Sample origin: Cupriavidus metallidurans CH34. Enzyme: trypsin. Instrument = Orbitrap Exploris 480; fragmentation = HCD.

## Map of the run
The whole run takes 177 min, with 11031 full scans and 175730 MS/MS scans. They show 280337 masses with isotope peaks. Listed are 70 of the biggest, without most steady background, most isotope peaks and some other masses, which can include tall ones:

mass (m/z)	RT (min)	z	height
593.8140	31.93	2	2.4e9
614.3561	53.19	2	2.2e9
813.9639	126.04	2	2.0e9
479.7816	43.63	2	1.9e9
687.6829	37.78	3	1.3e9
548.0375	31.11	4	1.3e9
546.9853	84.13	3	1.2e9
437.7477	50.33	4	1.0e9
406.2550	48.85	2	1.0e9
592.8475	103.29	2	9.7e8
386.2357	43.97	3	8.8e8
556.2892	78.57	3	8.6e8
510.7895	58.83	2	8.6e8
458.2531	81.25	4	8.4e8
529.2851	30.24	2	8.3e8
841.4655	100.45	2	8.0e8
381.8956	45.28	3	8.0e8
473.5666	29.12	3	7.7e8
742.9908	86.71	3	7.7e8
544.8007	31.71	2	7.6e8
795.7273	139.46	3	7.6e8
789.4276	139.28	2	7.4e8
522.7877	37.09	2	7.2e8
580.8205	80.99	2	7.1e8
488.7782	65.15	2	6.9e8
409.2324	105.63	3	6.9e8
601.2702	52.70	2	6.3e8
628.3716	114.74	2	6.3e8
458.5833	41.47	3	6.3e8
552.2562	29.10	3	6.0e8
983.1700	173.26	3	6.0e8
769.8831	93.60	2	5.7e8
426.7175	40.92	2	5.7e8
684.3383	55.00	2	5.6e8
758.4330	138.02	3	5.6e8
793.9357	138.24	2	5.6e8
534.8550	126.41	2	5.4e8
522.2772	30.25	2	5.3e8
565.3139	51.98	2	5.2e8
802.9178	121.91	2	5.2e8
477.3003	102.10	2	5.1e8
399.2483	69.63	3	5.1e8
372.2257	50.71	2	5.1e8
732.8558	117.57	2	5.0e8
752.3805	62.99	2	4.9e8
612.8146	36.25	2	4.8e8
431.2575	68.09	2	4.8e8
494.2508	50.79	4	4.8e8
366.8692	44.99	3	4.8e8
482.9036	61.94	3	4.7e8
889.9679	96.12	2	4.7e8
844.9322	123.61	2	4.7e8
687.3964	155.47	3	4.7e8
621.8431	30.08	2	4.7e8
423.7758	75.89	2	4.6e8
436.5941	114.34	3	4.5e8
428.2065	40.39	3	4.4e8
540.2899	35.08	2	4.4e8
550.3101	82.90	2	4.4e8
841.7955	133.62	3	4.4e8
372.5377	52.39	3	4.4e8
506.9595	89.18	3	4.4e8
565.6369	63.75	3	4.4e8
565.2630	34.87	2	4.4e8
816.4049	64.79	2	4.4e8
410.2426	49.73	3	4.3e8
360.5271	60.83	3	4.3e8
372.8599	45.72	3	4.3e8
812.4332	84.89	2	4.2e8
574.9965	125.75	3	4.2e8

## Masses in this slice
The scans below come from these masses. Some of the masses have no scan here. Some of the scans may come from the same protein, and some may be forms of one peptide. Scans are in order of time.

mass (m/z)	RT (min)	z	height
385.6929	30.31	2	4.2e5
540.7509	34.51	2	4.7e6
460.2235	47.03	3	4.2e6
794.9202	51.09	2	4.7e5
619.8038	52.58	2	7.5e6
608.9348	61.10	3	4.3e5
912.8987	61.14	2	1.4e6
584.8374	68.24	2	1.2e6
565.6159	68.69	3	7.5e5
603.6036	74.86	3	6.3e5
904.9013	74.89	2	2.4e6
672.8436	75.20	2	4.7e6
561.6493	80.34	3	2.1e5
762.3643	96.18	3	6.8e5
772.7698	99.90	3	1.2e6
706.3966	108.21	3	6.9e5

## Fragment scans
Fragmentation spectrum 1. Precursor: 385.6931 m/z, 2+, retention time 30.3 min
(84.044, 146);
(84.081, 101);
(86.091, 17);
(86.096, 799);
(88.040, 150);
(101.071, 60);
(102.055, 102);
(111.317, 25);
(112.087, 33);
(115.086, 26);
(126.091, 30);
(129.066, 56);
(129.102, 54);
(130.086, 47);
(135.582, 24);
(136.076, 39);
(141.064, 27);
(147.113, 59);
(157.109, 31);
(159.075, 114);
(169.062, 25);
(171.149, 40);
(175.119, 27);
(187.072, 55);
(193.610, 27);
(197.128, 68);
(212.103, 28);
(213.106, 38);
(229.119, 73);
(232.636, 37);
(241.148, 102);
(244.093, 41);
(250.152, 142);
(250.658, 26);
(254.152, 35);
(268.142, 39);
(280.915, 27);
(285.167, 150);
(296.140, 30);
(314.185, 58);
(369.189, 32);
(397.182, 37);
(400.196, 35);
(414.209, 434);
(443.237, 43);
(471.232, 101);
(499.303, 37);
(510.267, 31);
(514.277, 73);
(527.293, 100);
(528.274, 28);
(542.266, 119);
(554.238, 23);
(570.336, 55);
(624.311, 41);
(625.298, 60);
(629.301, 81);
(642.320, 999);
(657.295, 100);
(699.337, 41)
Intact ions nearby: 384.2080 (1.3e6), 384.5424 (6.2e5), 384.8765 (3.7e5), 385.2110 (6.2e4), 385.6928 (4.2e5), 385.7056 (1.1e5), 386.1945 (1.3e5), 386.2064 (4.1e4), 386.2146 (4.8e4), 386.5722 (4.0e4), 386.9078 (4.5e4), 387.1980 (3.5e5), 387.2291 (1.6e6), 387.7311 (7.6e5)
Rank 1: not identified

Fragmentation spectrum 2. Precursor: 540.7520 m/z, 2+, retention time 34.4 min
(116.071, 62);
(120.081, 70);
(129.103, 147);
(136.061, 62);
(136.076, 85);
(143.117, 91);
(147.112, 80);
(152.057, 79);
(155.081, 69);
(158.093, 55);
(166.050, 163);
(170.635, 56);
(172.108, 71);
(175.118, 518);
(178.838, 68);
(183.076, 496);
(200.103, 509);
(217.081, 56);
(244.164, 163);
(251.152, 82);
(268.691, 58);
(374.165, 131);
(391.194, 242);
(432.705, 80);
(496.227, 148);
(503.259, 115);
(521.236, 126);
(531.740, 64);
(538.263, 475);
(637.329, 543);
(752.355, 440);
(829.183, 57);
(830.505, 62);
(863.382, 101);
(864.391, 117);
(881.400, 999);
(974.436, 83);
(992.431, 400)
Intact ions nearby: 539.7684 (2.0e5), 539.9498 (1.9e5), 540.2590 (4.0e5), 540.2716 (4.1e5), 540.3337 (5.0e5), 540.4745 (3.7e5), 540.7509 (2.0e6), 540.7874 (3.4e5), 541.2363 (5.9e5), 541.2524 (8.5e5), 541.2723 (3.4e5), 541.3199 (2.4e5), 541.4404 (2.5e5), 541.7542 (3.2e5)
Rank 1: AQEDVFSER
Assignment confidence: secure
Interpreted peaks:
| m/z | ion |
|---|---|
| 120.081 | Imm-F |
| 158.093 | y1-NH3 |
| 172.108 | a2 |
| 175.118 | y1 |
| 183.076 | b2-NH3 |
| 200.103 | b2 |
| 217.081 | internal-SE |
| 374.165 | y3-NH3 |
| 391.194 | y3 |
| 496.227 | y8-H2O++ |
| 521.236 | y4-NH3 |
| 531.740 | prec-H2O++ |
| 538.263 | y4 |
| 637.329 | y5 |
| 752.355 | y6 |
| 863.382 | y7-H2O |
| 881.400 | y7 |
| 992.431 | y8-NH3 |

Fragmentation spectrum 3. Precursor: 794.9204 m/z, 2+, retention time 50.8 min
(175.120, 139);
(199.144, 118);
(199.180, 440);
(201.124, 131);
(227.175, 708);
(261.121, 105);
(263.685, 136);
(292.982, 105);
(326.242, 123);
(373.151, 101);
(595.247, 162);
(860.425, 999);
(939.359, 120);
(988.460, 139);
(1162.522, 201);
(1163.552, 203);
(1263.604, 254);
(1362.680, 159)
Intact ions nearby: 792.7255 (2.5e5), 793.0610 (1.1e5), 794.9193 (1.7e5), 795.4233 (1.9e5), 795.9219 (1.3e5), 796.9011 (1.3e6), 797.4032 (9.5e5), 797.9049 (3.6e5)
Rank 1: IIVTSSQPYPEQAR
Assignment confidence: probable
Interpreted peaks:
| m/z | ion |
|---|---|
| 175.120 | y1 |
| 199.180 | a2 |
| 201.124 | internal-VT |
| 227.175 | b2 |
| 326.242 | b3 |
| 860.425 | y7 |
| 1263.604 | y11 |
| 1362.680 | y12 |

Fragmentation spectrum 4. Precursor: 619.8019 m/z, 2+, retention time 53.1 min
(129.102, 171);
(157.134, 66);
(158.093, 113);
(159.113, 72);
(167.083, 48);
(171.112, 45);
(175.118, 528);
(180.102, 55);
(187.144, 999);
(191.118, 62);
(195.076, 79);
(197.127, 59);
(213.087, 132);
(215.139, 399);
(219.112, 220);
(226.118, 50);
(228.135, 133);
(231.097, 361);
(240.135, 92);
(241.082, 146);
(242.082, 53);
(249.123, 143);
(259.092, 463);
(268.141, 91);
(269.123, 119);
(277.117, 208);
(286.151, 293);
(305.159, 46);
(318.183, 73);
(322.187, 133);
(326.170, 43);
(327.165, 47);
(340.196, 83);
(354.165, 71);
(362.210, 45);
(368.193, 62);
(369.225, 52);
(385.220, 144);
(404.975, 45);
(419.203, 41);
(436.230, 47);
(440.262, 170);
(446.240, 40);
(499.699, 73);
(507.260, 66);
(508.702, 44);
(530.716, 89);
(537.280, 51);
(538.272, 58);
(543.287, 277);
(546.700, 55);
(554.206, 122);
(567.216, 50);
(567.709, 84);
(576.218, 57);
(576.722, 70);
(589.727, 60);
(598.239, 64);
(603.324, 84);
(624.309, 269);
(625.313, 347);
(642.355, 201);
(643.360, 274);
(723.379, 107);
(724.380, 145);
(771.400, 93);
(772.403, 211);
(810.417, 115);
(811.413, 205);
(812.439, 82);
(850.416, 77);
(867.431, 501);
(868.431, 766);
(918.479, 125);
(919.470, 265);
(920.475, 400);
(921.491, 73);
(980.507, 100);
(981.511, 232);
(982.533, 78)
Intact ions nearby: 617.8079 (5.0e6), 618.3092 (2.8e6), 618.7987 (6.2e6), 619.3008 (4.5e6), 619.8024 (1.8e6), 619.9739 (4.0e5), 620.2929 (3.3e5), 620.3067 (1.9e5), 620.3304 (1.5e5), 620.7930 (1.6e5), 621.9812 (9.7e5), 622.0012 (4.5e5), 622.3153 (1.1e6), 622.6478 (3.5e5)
Rank 1: EEIGSVSTNFR
Assignment confidence: secure
Interpreted peaks:
| m/z | ion |
|---|---|
| 158.093 | y1-NH3 |
| 175.118 | y1 |
| 231.097 | a2 |
| 241.082 | b2-H2O |
| 259.092 | b2 |
| 305.159 | y2-NH3 |
| 322.187 | y2 |
| 354.165 | b3-H2O |
| 419.203 | y3-NH3 |
| 436.230 | y3 |
| 537.280 | y4 |
| 624.309 | y5 |
| 723.379 | y6 |
| 810.417 | y7 |
| 867.431 | y8 |
| 980.507 | y9 |

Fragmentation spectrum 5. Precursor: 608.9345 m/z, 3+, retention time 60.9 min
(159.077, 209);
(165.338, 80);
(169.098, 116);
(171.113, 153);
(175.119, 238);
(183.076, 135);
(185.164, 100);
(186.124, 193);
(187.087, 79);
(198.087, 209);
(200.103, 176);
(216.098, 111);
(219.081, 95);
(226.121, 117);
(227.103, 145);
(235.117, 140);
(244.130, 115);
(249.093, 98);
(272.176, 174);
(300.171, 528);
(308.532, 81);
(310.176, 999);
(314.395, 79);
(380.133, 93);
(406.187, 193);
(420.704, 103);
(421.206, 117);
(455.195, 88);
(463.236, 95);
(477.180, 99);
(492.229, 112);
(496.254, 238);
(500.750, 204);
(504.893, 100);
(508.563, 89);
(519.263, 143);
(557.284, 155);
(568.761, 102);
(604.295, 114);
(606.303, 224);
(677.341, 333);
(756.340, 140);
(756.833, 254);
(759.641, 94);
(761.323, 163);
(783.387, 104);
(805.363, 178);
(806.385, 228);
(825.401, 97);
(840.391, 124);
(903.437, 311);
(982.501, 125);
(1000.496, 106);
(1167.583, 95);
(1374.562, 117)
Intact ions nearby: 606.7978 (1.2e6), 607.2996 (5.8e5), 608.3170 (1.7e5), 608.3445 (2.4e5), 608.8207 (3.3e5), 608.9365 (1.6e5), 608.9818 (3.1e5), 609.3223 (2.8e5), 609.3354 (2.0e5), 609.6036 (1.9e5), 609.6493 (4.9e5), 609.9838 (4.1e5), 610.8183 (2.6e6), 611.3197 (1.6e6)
Rank 1: GTFGM[Oxidation]AEDPPEASIAC[Carbamidomethyl]R
Assignment confidence: secure
Interpreted peaks:
| m/z | ion |
|---|---|
| 159.077 | b2 |
| 175.119 | y1 |
| 406.187 | y3 |
| 500.750 | y9++ |
| 606.303 | y5 |
| 677.341 | y6 |
| 806.385 | y7 |
| 903.437 | y8 |
| 1000.496 | y9 |

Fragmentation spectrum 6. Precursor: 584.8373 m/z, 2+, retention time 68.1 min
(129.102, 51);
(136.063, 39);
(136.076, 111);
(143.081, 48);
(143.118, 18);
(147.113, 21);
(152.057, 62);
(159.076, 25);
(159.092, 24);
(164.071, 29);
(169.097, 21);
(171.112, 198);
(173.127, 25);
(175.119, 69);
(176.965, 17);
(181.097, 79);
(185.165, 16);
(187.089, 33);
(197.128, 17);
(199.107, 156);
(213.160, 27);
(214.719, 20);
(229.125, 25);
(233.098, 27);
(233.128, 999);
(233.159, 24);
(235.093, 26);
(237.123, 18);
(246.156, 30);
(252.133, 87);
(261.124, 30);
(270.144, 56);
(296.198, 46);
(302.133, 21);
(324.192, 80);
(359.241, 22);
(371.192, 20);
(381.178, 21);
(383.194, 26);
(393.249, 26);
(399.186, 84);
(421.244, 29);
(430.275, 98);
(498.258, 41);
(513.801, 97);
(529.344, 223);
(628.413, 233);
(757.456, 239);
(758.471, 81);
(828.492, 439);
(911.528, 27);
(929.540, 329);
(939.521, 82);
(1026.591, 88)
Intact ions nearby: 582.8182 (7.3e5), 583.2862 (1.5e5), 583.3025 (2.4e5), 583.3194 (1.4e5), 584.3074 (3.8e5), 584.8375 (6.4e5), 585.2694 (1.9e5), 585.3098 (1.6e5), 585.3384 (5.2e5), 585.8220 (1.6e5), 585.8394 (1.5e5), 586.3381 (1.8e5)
Rank 1: AAPTAEVVALAR
Assignment confidence: secure
Interpreted peaks:
| m/z | ion |
|---|---|
| 143.081 | b2 |
| 143.118 | internal-VA-CO |
| 169.097 | internal-AP |
| 171.112 | internal-VA |
| 175.119 | y1 |
| 181.097 | internal-PT-H2O |
| 199.107 | internal-PT |
| 246.156 | y2 |
| 252.133 | internal-APT-H2O |
| 270.144 | internal-APT |
| 302.133 | internal-TAE |
| 359.241 | y3 |
| 399.186 | internal-PTAE |
| 430.275 | y4 |
| 498.258 | internal-PTAEV |
| 513.801 | y10++ |
| 529.344 | y5 |
| 628.413 | y6 |
| 757.456 | y7 |
| 828.492 | y8 |
| 911.528 | y9-H2O |
| 929.540 | y9 |
| 1026.591 | y10 |

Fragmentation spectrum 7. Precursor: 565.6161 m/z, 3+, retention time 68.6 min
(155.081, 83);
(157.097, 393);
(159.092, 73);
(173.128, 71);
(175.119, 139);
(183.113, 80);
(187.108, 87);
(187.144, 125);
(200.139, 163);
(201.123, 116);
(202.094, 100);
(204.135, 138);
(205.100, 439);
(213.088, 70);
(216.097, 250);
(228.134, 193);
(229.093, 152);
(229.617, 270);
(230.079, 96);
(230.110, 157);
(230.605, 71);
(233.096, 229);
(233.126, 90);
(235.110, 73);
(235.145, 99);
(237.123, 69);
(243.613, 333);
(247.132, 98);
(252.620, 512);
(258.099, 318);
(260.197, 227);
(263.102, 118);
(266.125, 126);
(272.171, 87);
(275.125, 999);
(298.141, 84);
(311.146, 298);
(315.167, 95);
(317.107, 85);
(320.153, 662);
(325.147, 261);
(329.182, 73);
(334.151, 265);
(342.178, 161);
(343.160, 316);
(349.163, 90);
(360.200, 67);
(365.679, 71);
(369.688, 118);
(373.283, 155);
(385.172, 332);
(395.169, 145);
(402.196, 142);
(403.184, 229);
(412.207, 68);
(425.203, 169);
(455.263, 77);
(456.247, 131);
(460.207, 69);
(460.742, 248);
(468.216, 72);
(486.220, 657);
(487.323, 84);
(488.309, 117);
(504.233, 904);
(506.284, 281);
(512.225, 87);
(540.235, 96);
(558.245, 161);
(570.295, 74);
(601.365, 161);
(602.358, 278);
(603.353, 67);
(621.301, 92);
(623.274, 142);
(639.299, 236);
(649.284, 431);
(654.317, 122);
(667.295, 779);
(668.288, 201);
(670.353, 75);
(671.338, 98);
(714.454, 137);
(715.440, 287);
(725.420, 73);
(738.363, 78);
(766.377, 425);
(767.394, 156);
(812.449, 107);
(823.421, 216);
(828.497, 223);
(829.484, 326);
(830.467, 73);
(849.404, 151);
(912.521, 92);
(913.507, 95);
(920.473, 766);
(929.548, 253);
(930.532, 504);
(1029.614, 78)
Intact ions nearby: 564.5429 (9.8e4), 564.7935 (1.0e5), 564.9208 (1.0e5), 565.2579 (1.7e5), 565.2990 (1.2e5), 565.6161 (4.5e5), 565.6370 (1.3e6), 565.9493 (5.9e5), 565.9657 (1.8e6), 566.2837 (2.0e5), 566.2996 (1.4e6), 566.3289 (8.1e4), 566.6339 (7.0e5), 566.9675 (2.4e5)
Rank 1: TMIGSDGIPGPYPHPR
Assignment confidence: favoured
Interpreted peaks:
| m/z | ion |
|---|---|
| 175.119 | y1 |
| 205.100 | a2 |
| 233.096 | b2 |
| 272.171 | y2 |
| 460.742 | y8++ |
| 506.284 | y4 |
| 823.421 | y7 |
| 920.473 | y8 |

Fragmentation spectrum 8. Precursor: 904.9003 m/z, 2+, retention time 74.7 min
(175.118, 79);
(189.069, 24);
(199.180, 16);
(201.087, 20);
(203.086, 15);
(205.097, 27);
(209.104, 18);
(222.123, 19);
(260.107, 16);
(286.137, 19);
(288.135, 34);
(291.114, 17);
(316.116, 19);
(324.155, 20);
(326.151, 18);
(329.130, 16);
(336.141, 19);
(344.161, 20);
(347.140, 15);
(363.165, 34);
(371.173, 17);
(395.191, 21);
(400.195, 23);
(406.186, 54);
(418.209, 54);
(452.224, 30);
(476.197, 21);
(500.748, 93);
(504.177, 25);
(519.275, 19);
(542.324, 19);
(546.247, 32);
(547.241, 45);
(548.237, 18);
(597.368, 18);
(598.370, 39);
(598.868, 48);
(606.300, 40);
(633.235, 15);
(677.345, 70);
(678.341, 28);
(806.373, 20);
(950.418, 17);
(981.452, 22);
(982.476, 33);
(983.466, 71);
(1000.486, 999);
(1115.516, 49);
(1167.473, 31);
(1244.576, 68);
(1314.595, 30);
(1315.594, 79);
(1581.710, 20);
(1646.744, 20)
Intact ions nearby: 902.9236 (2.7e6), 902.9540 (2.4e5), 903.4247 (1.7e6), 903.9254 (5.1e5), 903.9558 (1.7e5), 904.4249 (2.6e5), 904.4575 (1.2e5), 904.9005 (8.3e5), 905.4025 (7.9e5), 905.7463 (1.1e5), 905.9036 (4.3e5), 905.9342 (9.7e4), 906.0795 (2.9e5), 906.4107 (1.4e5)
Relative to scan 5, this peptide measures about 16.00 Da lighter. Shared peaks include that scan's y1, y3, y5, y6, y7, y9 and y9++.
Rank 1: GTFGMAEDPPEASIAC[Carbamidomethyl]R
Assignment confidence: secure
Interpreted peaks:
| m/z | ion |
|---|---|
| 175.118 | y1 |
| 189.069 | internal-GM |
| 201.087 | internal-AE |
| 203.086 | internal-MA |
| 205.097 | internal-FG |
| 260.107 | internal-GMA |
| 288.135 | b3-H2O |
| 316.116 | internal-AED |
| 324.155 | internal-PPE |
| 363.165 | b4 |
| 395.191 | internal-PPEA |
| 406.186 | y3 |
| 452.224 | y8++ |
| 476.197 | b5-H2O |
| 500.748 | y9++ |
| 519.275 | y4 |
| 547.241 | b6-H2O |
| 606.300 | y5 |
| 677.345 | y6 |
| 806.373 | y7 |
| 982.476 | y9-H2O |
| 983.466 | y9-NH3 |
| 1000.486 | y9 |
| 1115.516 | y10 |
| 1244.576 | y11 |
| 1315.594 | y12 |

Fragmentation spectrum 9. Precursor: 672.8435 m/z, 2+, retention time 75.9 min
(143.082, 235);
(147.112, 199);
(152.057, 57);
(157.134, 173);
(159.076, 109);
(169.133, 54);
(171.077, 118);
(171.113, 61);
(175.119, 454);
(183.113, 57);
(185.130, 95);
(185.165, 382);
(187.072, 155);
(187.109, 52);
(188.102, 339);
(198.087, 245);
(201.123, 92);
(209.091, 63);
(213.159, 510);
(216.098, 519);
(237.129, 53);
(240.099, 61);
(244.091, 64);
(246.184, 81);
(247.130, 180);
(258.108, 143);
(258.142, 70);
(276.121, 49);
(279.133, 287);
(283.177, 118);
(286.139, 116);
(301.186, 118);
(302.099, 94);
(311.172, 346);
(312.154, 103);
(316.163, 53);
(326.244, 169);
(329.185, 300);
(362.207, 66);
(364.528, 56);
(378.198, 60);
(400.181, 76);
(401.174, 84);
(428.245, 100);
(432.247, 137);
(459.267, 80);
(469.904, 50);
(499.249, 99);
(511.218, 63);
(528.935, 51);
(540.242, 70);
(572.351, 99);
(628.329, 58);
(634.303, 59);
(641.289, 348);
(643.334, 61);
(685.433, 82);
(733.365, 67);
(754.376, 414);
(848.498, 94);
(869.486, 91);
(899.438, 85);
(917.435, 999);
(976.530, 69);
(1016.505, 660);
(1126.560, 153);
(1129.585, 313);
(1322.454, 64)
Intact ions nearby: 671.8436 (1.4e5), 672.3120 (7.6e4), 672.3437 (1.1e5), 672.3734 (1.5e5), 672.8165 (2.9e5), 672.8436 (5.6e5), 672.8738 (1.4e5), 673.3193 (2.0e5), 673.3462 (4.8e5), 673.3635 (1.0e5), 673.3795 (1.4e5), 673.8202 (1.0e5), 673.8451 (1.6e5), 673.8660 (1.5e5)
Rank 1: NTLVYLTYSDR
Assignment confidence: secure
Interpreted peaks:
| m/z | ion |
|---|---|
| 175.119 | y1 |
| 185.165 | internal-LV-CO |
| 188.102 | a2 |
| 198.087 | b2-H2O |
| 213.159 | internal-LV |
| 216.098 | b2 |
| 301.186 | a3 |
| 311.172 | b3-H2O |
| 312.154 | b3-NH3 |
| 329.185 | b3 |
| 428.245 | b4 |
| 540.242 | y4 |
| 641.289 | y5 |
| 754.376 | y6 |
| 917.435 | y7 |
| 1016.505 | y8 |
| 1129.585 | y9 |

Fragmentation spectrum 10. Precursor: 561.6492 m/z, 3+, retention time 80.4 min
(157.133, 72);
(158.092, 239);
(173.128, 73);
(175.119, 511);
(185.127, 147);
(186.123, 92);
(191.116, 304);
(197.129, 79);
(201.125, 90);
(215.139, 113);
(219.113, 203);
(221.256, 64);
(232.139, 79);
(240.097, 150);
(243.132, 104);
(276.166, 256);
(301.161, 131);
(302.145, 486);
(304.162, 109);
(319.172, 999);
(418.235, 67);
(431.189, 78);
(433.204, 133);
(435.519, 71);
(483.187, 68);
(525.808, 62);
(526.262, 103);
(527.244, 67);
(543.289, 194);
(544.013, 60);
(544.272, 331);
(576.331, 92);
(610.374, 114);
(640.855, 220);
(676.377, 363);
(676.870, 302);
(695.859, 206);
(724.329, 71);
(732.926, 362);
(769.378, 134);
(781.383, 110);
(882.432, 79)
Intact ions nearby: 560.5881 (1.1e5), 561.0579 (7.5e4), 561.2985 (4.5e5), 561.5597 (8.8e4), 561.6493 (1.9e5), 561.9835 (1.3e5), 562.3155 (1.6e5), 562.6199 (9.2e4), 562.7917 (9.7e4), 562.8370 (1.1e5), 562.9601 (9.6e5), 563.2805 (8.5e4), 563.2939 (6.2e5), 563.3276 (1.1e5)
Rank 1: AFLAETLGNRPPQLR
Assignment confidence: secure
Interpreted peaks:
| m/z | ion |
|---|---|
| 158.092 | y1-NH3 |
| 175.119 | y1 |
| 191.116 | a2 |
| 219.113 | b2 |
| 525.808 | y9++ |
| 576.331 | y10++ |
| 610.374 | y5 |
| 640.855 | y11++ |
| 676.377 | y12++ |
| 732.926 | y13++ |

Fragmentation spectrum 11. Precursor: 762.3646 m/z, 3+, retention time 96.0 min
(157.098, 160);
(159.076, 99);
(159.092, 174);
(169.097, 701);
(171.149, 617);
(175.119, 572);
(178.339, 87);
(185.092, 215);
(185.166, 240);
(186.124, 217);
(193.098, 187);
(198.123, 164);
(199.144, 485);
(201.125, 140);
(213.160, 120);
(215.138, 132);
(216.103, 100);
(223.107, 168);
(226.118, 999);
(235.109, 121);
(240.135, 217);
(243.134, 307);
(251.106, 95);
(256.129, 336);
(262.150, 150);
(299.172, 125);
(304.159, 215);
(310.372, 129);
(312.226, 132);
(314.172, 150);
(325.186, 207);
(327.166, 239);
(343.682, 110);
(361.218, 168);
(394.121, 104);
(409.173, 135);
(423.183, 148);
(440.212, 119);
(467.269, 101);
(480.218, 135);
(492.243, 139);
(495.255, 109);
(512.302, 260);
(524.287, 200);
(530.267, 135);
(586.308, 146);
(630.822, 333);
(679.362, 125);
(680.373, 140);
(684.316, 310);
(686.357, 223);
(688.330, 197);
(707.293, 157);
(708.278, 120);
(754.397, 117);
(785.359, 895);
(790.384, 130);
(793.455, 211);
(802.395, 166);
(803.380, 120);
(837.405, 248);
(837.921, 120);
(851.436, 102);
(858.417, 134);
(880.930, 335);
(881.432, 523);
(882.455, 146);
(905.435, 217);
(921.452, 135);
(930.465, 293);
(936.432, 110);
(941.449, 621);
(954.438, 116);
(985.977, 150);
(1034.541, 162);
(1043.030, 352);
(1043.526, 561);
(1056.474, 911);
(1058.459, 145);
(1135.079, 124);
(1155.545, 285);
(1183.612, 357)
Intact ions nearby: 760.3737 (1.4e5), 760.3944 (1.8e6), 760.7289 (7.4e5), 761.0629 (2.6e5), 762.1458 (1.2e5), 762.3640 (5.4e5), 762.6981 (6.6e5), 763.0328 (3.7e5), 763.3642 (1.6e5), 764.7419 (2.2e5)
Rank 1: VVIEAYDDPQVDGVTC[Carbamidomethyl]YVSR
Assignment confidence: secure
Interpreted peaks:
| m/z | ion |
|---|---|
| 171.149 | a2 |
| 175.119 | y1 |
| 199.144 | b2 |
| 262.150 | y2 |
| 312.226 | b3 |
| 314.172 | internal-IEA |
| 325.186 | internal-PQV |
| 361.218 | y3 |
| 394.121 | internal-YDD |
| 440.212 | internal-DPQV |
| 512.302 | b5 |
| 524.287 | y4 |
| 684.316 | y5 |
| 785.359 | y6 |
| 790.384 | b7 |
| 905.435 | b8 |
| 941.449 | y8 |
| 1056.474 | y9 |
| 1155.545 | y10 |

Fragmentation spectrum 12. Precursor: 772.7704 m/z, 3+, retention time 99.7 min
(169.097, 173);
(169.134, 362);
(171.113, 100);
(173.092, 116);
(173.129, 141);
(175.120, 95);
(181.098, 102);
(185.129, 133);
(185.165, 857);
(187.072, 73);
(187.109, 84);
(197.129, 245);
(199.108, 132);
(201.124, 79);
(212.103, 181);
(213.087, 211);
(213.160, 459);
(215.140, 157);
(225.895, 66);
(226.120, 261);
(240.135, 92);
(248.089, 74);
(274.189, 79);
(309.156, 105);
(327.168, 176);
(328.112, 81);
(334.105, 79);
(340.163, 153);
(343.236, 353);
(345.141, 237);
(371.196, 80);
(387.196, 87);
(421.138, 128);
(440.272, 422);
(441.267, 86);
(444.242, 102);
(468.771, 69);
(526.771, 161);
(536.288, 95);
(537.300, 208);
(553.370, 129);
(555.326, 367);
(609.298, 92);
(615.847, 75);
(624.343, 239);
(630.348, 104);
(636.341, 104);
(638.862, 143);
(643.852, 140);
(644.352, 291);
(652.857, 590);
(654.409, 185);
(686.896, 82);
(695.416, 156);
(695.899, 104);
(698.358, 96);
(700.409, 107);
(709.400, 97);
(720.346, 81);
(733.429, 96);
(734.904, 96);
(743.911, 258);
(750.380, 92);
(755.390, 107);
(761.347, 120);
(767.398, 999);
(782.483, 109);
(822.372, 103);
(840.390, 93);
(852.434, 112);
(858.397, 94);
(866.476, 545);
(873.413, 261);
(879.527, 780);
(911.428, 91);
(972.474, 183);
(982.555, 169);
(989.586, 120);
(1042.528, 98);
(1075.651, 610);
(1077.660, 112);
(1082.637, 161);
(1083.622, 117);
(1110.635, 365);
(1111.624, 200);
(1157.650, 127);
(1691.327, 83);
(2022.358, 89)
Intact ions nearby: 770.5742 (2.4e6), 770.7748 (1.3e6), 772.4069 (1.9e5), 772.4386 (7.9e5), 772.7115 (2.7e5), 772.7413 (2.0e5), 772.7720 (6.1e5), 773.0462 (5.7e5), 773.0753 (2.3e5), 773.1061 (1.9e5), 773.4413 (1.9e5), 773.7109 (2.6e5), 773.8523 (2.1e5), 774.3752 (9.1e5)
Rank 1: IVSGSPQNSVTAVPVPAGTPIPVK as its M+1 isotope
Assignment confidence: probable
Interpreted peaks:
| m/z | ion |
|---|---|
| 185.165 | a2 |
| 213.160 | b2 |
| 226.120 | internal-PAG |
| 327.168 | internal-PAGT |
| 340.163 | internal-PQN |
| 343.236 | y3 |
| 440.272 | y9++ |
| 444.242 | b5 |
| 537.300 | internal-PAGTPI |
| 553.370 | y5 |
| 654.409 | y6 |
| 782.483 | y8 |
| 852.434 | b9-H2O |
| 879.527 | y9 |
| 1075.651 | y11 |

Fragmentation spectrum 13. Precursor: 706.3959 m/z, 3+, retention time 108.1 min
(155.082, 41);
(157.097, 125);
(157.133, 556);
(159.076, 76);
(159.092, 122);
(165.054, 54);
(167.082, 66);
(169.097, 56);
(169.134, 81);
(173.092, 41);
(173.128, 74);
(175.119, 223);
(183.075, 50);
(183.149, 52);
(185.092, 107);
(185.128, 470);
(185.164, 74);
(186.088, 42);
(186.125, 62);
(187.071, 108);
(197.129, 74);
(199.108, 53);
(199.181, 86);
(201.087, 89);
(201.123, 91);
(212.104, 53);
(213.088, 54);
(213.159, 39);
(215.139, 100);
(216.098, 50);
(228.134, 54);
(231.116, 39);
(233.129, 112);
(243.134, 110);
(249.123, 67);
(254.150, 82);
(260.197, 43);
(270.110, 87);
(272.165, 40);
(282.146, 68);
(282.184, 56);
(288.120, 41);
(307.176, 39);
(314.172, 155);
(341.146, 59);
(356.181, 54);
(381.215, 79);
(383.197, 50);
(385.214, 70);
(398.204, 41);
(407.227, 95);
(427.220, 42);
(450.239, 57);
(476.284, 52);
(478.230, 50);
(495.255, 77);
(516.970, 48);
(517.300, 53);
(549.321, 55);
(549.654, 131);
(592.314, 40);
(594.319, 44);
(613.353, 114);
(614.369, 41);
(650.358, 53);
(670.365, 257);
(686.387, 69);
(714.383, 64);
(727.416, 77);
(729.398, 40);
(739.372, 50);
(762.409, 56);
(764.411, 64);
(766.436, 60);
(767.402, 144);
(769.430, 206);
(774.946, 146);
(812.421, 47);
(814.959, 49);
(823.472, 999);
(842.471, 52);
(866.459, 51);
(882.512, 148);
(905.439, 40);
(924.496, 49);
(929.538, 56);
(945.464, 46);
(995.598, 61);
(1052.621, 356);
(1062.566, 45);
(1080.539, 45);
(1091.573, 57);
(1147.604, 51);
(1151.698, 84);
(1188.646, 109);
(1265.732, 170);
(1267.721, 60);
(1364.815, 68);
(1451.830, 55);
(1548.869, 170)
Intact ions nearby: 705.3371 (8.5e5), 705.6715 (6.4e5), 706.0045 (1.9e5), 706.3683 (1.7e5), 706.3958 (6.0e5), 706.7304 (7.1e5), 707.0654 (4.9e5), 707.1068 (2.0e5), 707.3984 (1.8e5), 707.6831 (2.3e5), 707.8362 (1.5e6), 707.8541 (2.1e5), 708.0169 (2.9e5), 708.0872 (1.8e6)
Rank 1: ALEASPPSVNVGLLVGHSTLR
Assignment confidence: secure
Interpreted peaks:
| m/z | ion |
|---|---|
| 157.097 | internal-VG |
| 157.133 | a2 |
| 159.076 | internal-AS |
| 167.082 | internal-SP-H2O |
| 173.092 | internal-EA-CO |
| 175.119 | y1 |
| 183.075 | internal-EA-H2O |
| 185.092 | internal-SP |
| 185.128 | b2 |
| 185.164 | internal-LV-CO |
| 186.125 | y3-H2O++ |
| 197.129 | internal-TL-H2O |
| 201.087 | internal-EA |
| 213.159 | internal-LV |
| 215.139 | internal-TL |
| 243.134 | internal-LE |
| 270.110 | internal-EAS-H2O |
| 282.146 | internal-SPP |
| 288.120 | internal-EAS |
| 307.176 | y5++ |
| 314.172 | b3 |
| 381.215 | internal-PPSV |
| 385.214 | b4 |
| 398.204 | internal-PSVN |
| 476.284 | y4 |
| 495.255 | internal-PPSVN |
| 670.365 | y6 |
| 766.436 | y15-NH3++ |
| 769.430 | y7 |
| 774.946 | y15++ |
| 814.959 | y16-NH3++ |
| 823.472 | y16++ |
| 882.512 | y8 |
| 995.598 | y9 |
| 1052.621 | y10 |
| 1151.698 | y11 |
| 1265.732 | y12 |
| 1364.815 | y13 |
| 1451.830 | y14 |
| 1548.869 | y15 |

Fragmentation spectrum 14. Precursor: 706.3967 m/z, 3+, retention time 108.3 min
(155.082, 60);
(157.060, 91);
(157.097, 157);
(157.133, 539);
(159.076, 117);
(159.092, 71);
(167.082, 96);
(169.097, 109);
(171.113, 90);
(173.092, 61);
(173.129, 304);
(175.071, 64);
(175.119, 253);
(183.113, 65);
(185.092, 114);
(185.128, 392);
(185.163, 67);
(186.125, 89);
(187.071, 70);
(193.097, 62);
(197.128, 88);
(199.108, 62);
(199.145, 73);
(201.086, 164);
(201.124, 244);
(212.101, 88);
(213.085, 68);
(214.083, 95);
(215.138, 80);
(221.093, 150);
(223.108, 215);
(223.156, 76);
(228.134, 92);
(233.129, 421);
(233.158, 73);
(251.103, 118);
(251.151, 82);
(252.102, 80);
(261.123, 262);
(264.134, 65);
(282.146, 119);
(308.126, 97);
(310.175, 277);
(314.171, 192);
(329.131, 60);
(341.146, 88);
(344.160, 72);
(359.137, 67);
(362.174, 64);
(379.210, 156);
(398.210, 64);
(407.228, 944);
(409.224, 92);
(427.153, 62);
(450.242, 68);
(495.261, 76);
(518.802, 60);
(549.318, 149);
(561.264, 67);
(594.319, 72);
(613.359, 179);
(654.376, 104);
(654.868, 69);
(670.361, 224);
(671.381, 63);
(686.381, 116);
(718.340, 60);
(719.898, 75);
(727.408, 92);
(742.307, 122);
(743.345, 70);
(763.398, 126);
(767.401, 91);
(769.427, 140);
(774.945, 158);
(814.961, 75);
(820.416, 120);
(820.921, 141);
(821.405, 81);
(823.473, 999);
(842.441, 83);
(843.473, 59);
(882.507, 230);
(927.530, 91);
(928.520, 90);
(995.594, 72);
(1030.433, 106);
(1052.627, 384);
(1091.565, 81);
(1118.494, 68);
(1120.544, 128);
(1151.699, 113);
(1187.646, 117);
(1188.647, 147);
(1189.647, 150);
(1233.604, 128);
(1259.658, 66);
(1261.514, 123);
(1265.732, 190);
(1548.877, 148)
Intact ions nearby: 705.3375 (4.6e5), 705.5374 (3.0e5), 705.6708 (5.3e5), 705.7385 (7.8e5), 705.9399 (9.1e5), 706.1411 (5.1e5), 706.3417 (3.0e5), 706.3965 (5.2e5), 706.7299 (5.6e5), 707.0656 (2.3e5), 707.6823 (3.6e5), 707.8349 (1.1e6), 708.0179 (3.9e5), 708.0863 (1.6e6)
The same precursor as scan 13 and at about the same time. The peaks in common include scan 13's y8, y9, y10, y11, y12, y15, y15++ and y16++.
Rank 1: ALEASPPSVNVGLLVGHSTLR
Assignment confidence: secure
Interpreted peaks:
| m/z | ion |
|---|---|
| 157.133 | a2 |
| 175.119 | y1 |
| 185.128 | b2 |
| 186.125 | y3-H2O++ |
| 264.134 | internal-SPP-H2O |
| 282.146 | internal-SPP |
| 314.171 | b3 |
| 670.361 | y6 |
| 769.427 | y7 |
| 774.945 | y15++ |
| 814.961 | y16-NH3++ |
| 823.473 | y16++ |
| 882.507 | y8 |
| 995.594 | y9 |
| 1052.627 | y10 |
| 1151.699 | y11 |
| 1265.732 | y12 |
| 1548.877 | y15 |

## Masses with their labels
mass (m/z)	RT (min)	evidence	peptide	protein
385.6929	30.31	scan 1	unassigned	-
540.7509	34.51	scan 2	AQEDVFSER	CREA signal peptide protein (Q1LE17)
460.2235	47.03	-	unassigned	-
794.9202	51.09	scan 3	IIVTSSQPYPEQAR	N-acyl-D-amino-acid deacylase (Q1LEX2)
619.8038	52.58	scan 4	EEIGSVSTNFR	CREA signal peptide protein (Q1LE17)
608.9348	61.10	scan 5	GTFGM[Oxidation]AEDPPEASIAC[Carbamidomethyl]R	CREA signal peptide protein (Q1LE17)
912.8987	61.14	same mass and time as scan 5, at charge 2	GTFGM[Oxidation]AEDPPEASIAC[Carbamidomethyl]R	CREA signal peptide protein (Q1LE17)
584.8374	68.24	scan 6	AAPTAEVVALAR	N-acyl-D-amino-acid deacylase (Q1LEX2)
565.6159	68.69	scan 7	TMIGSDGIPGPYPHPR (uncertain)	N-acyl-D-amino-acid deacylase (Q1LEX2), if the peptide is right
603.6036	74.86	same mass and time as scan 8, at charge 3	GTFGMAEDPPEASIAC[Carbamidomethyl]R	CREA signal peptide protein (Q1LE17)
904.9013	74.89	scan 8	GTFGMAEDPPEASIAC[Carbamidomethyl]R	CREA signal peptide protein (Q1LE17)
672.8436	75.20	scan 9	NTLVYLTYSDR	CREA signal peptide protein (Q1LE17)
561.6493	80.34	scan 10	AFLAETLGNRPPQLR	Acyl-CoA dehydrogenase (Q1LCB0)
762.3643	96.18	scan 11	VVIEAYDDPQVDGVTC[Carbamidomethyl]YVSR	CREA signal peptide protein (Q1LE17)
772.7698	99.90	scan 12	IVSGSPQNSVTAVPVPAGTPIPVK as its M+1 isotope	CREA signal peptide protein (Q1LE17)
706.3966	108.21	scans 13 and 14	ALEASPPSVNVGLLVGHSTLR	N-acyl-D-amino-acid deacylase (Q1LEX2)

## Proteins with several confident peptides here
- Scans 2, 4, 5, 8, 9, 11 and 12: 6 peptides of CREA signal peptide protein (Rmet_4747, Q1LE17). These scans cover residues 24-34, 41-60, 68-84, 97-105 and 124-158 of its 158 residues.
- Scans 3, 6, 13 and 14: 3 peptides of N-acyl-D-amino-acid deacylase (Rmet_4439, Q1LEX2). These scans cover residues 129-149, 194-205 and 301-314 of its 477 residues. Scan 7 may belong here too.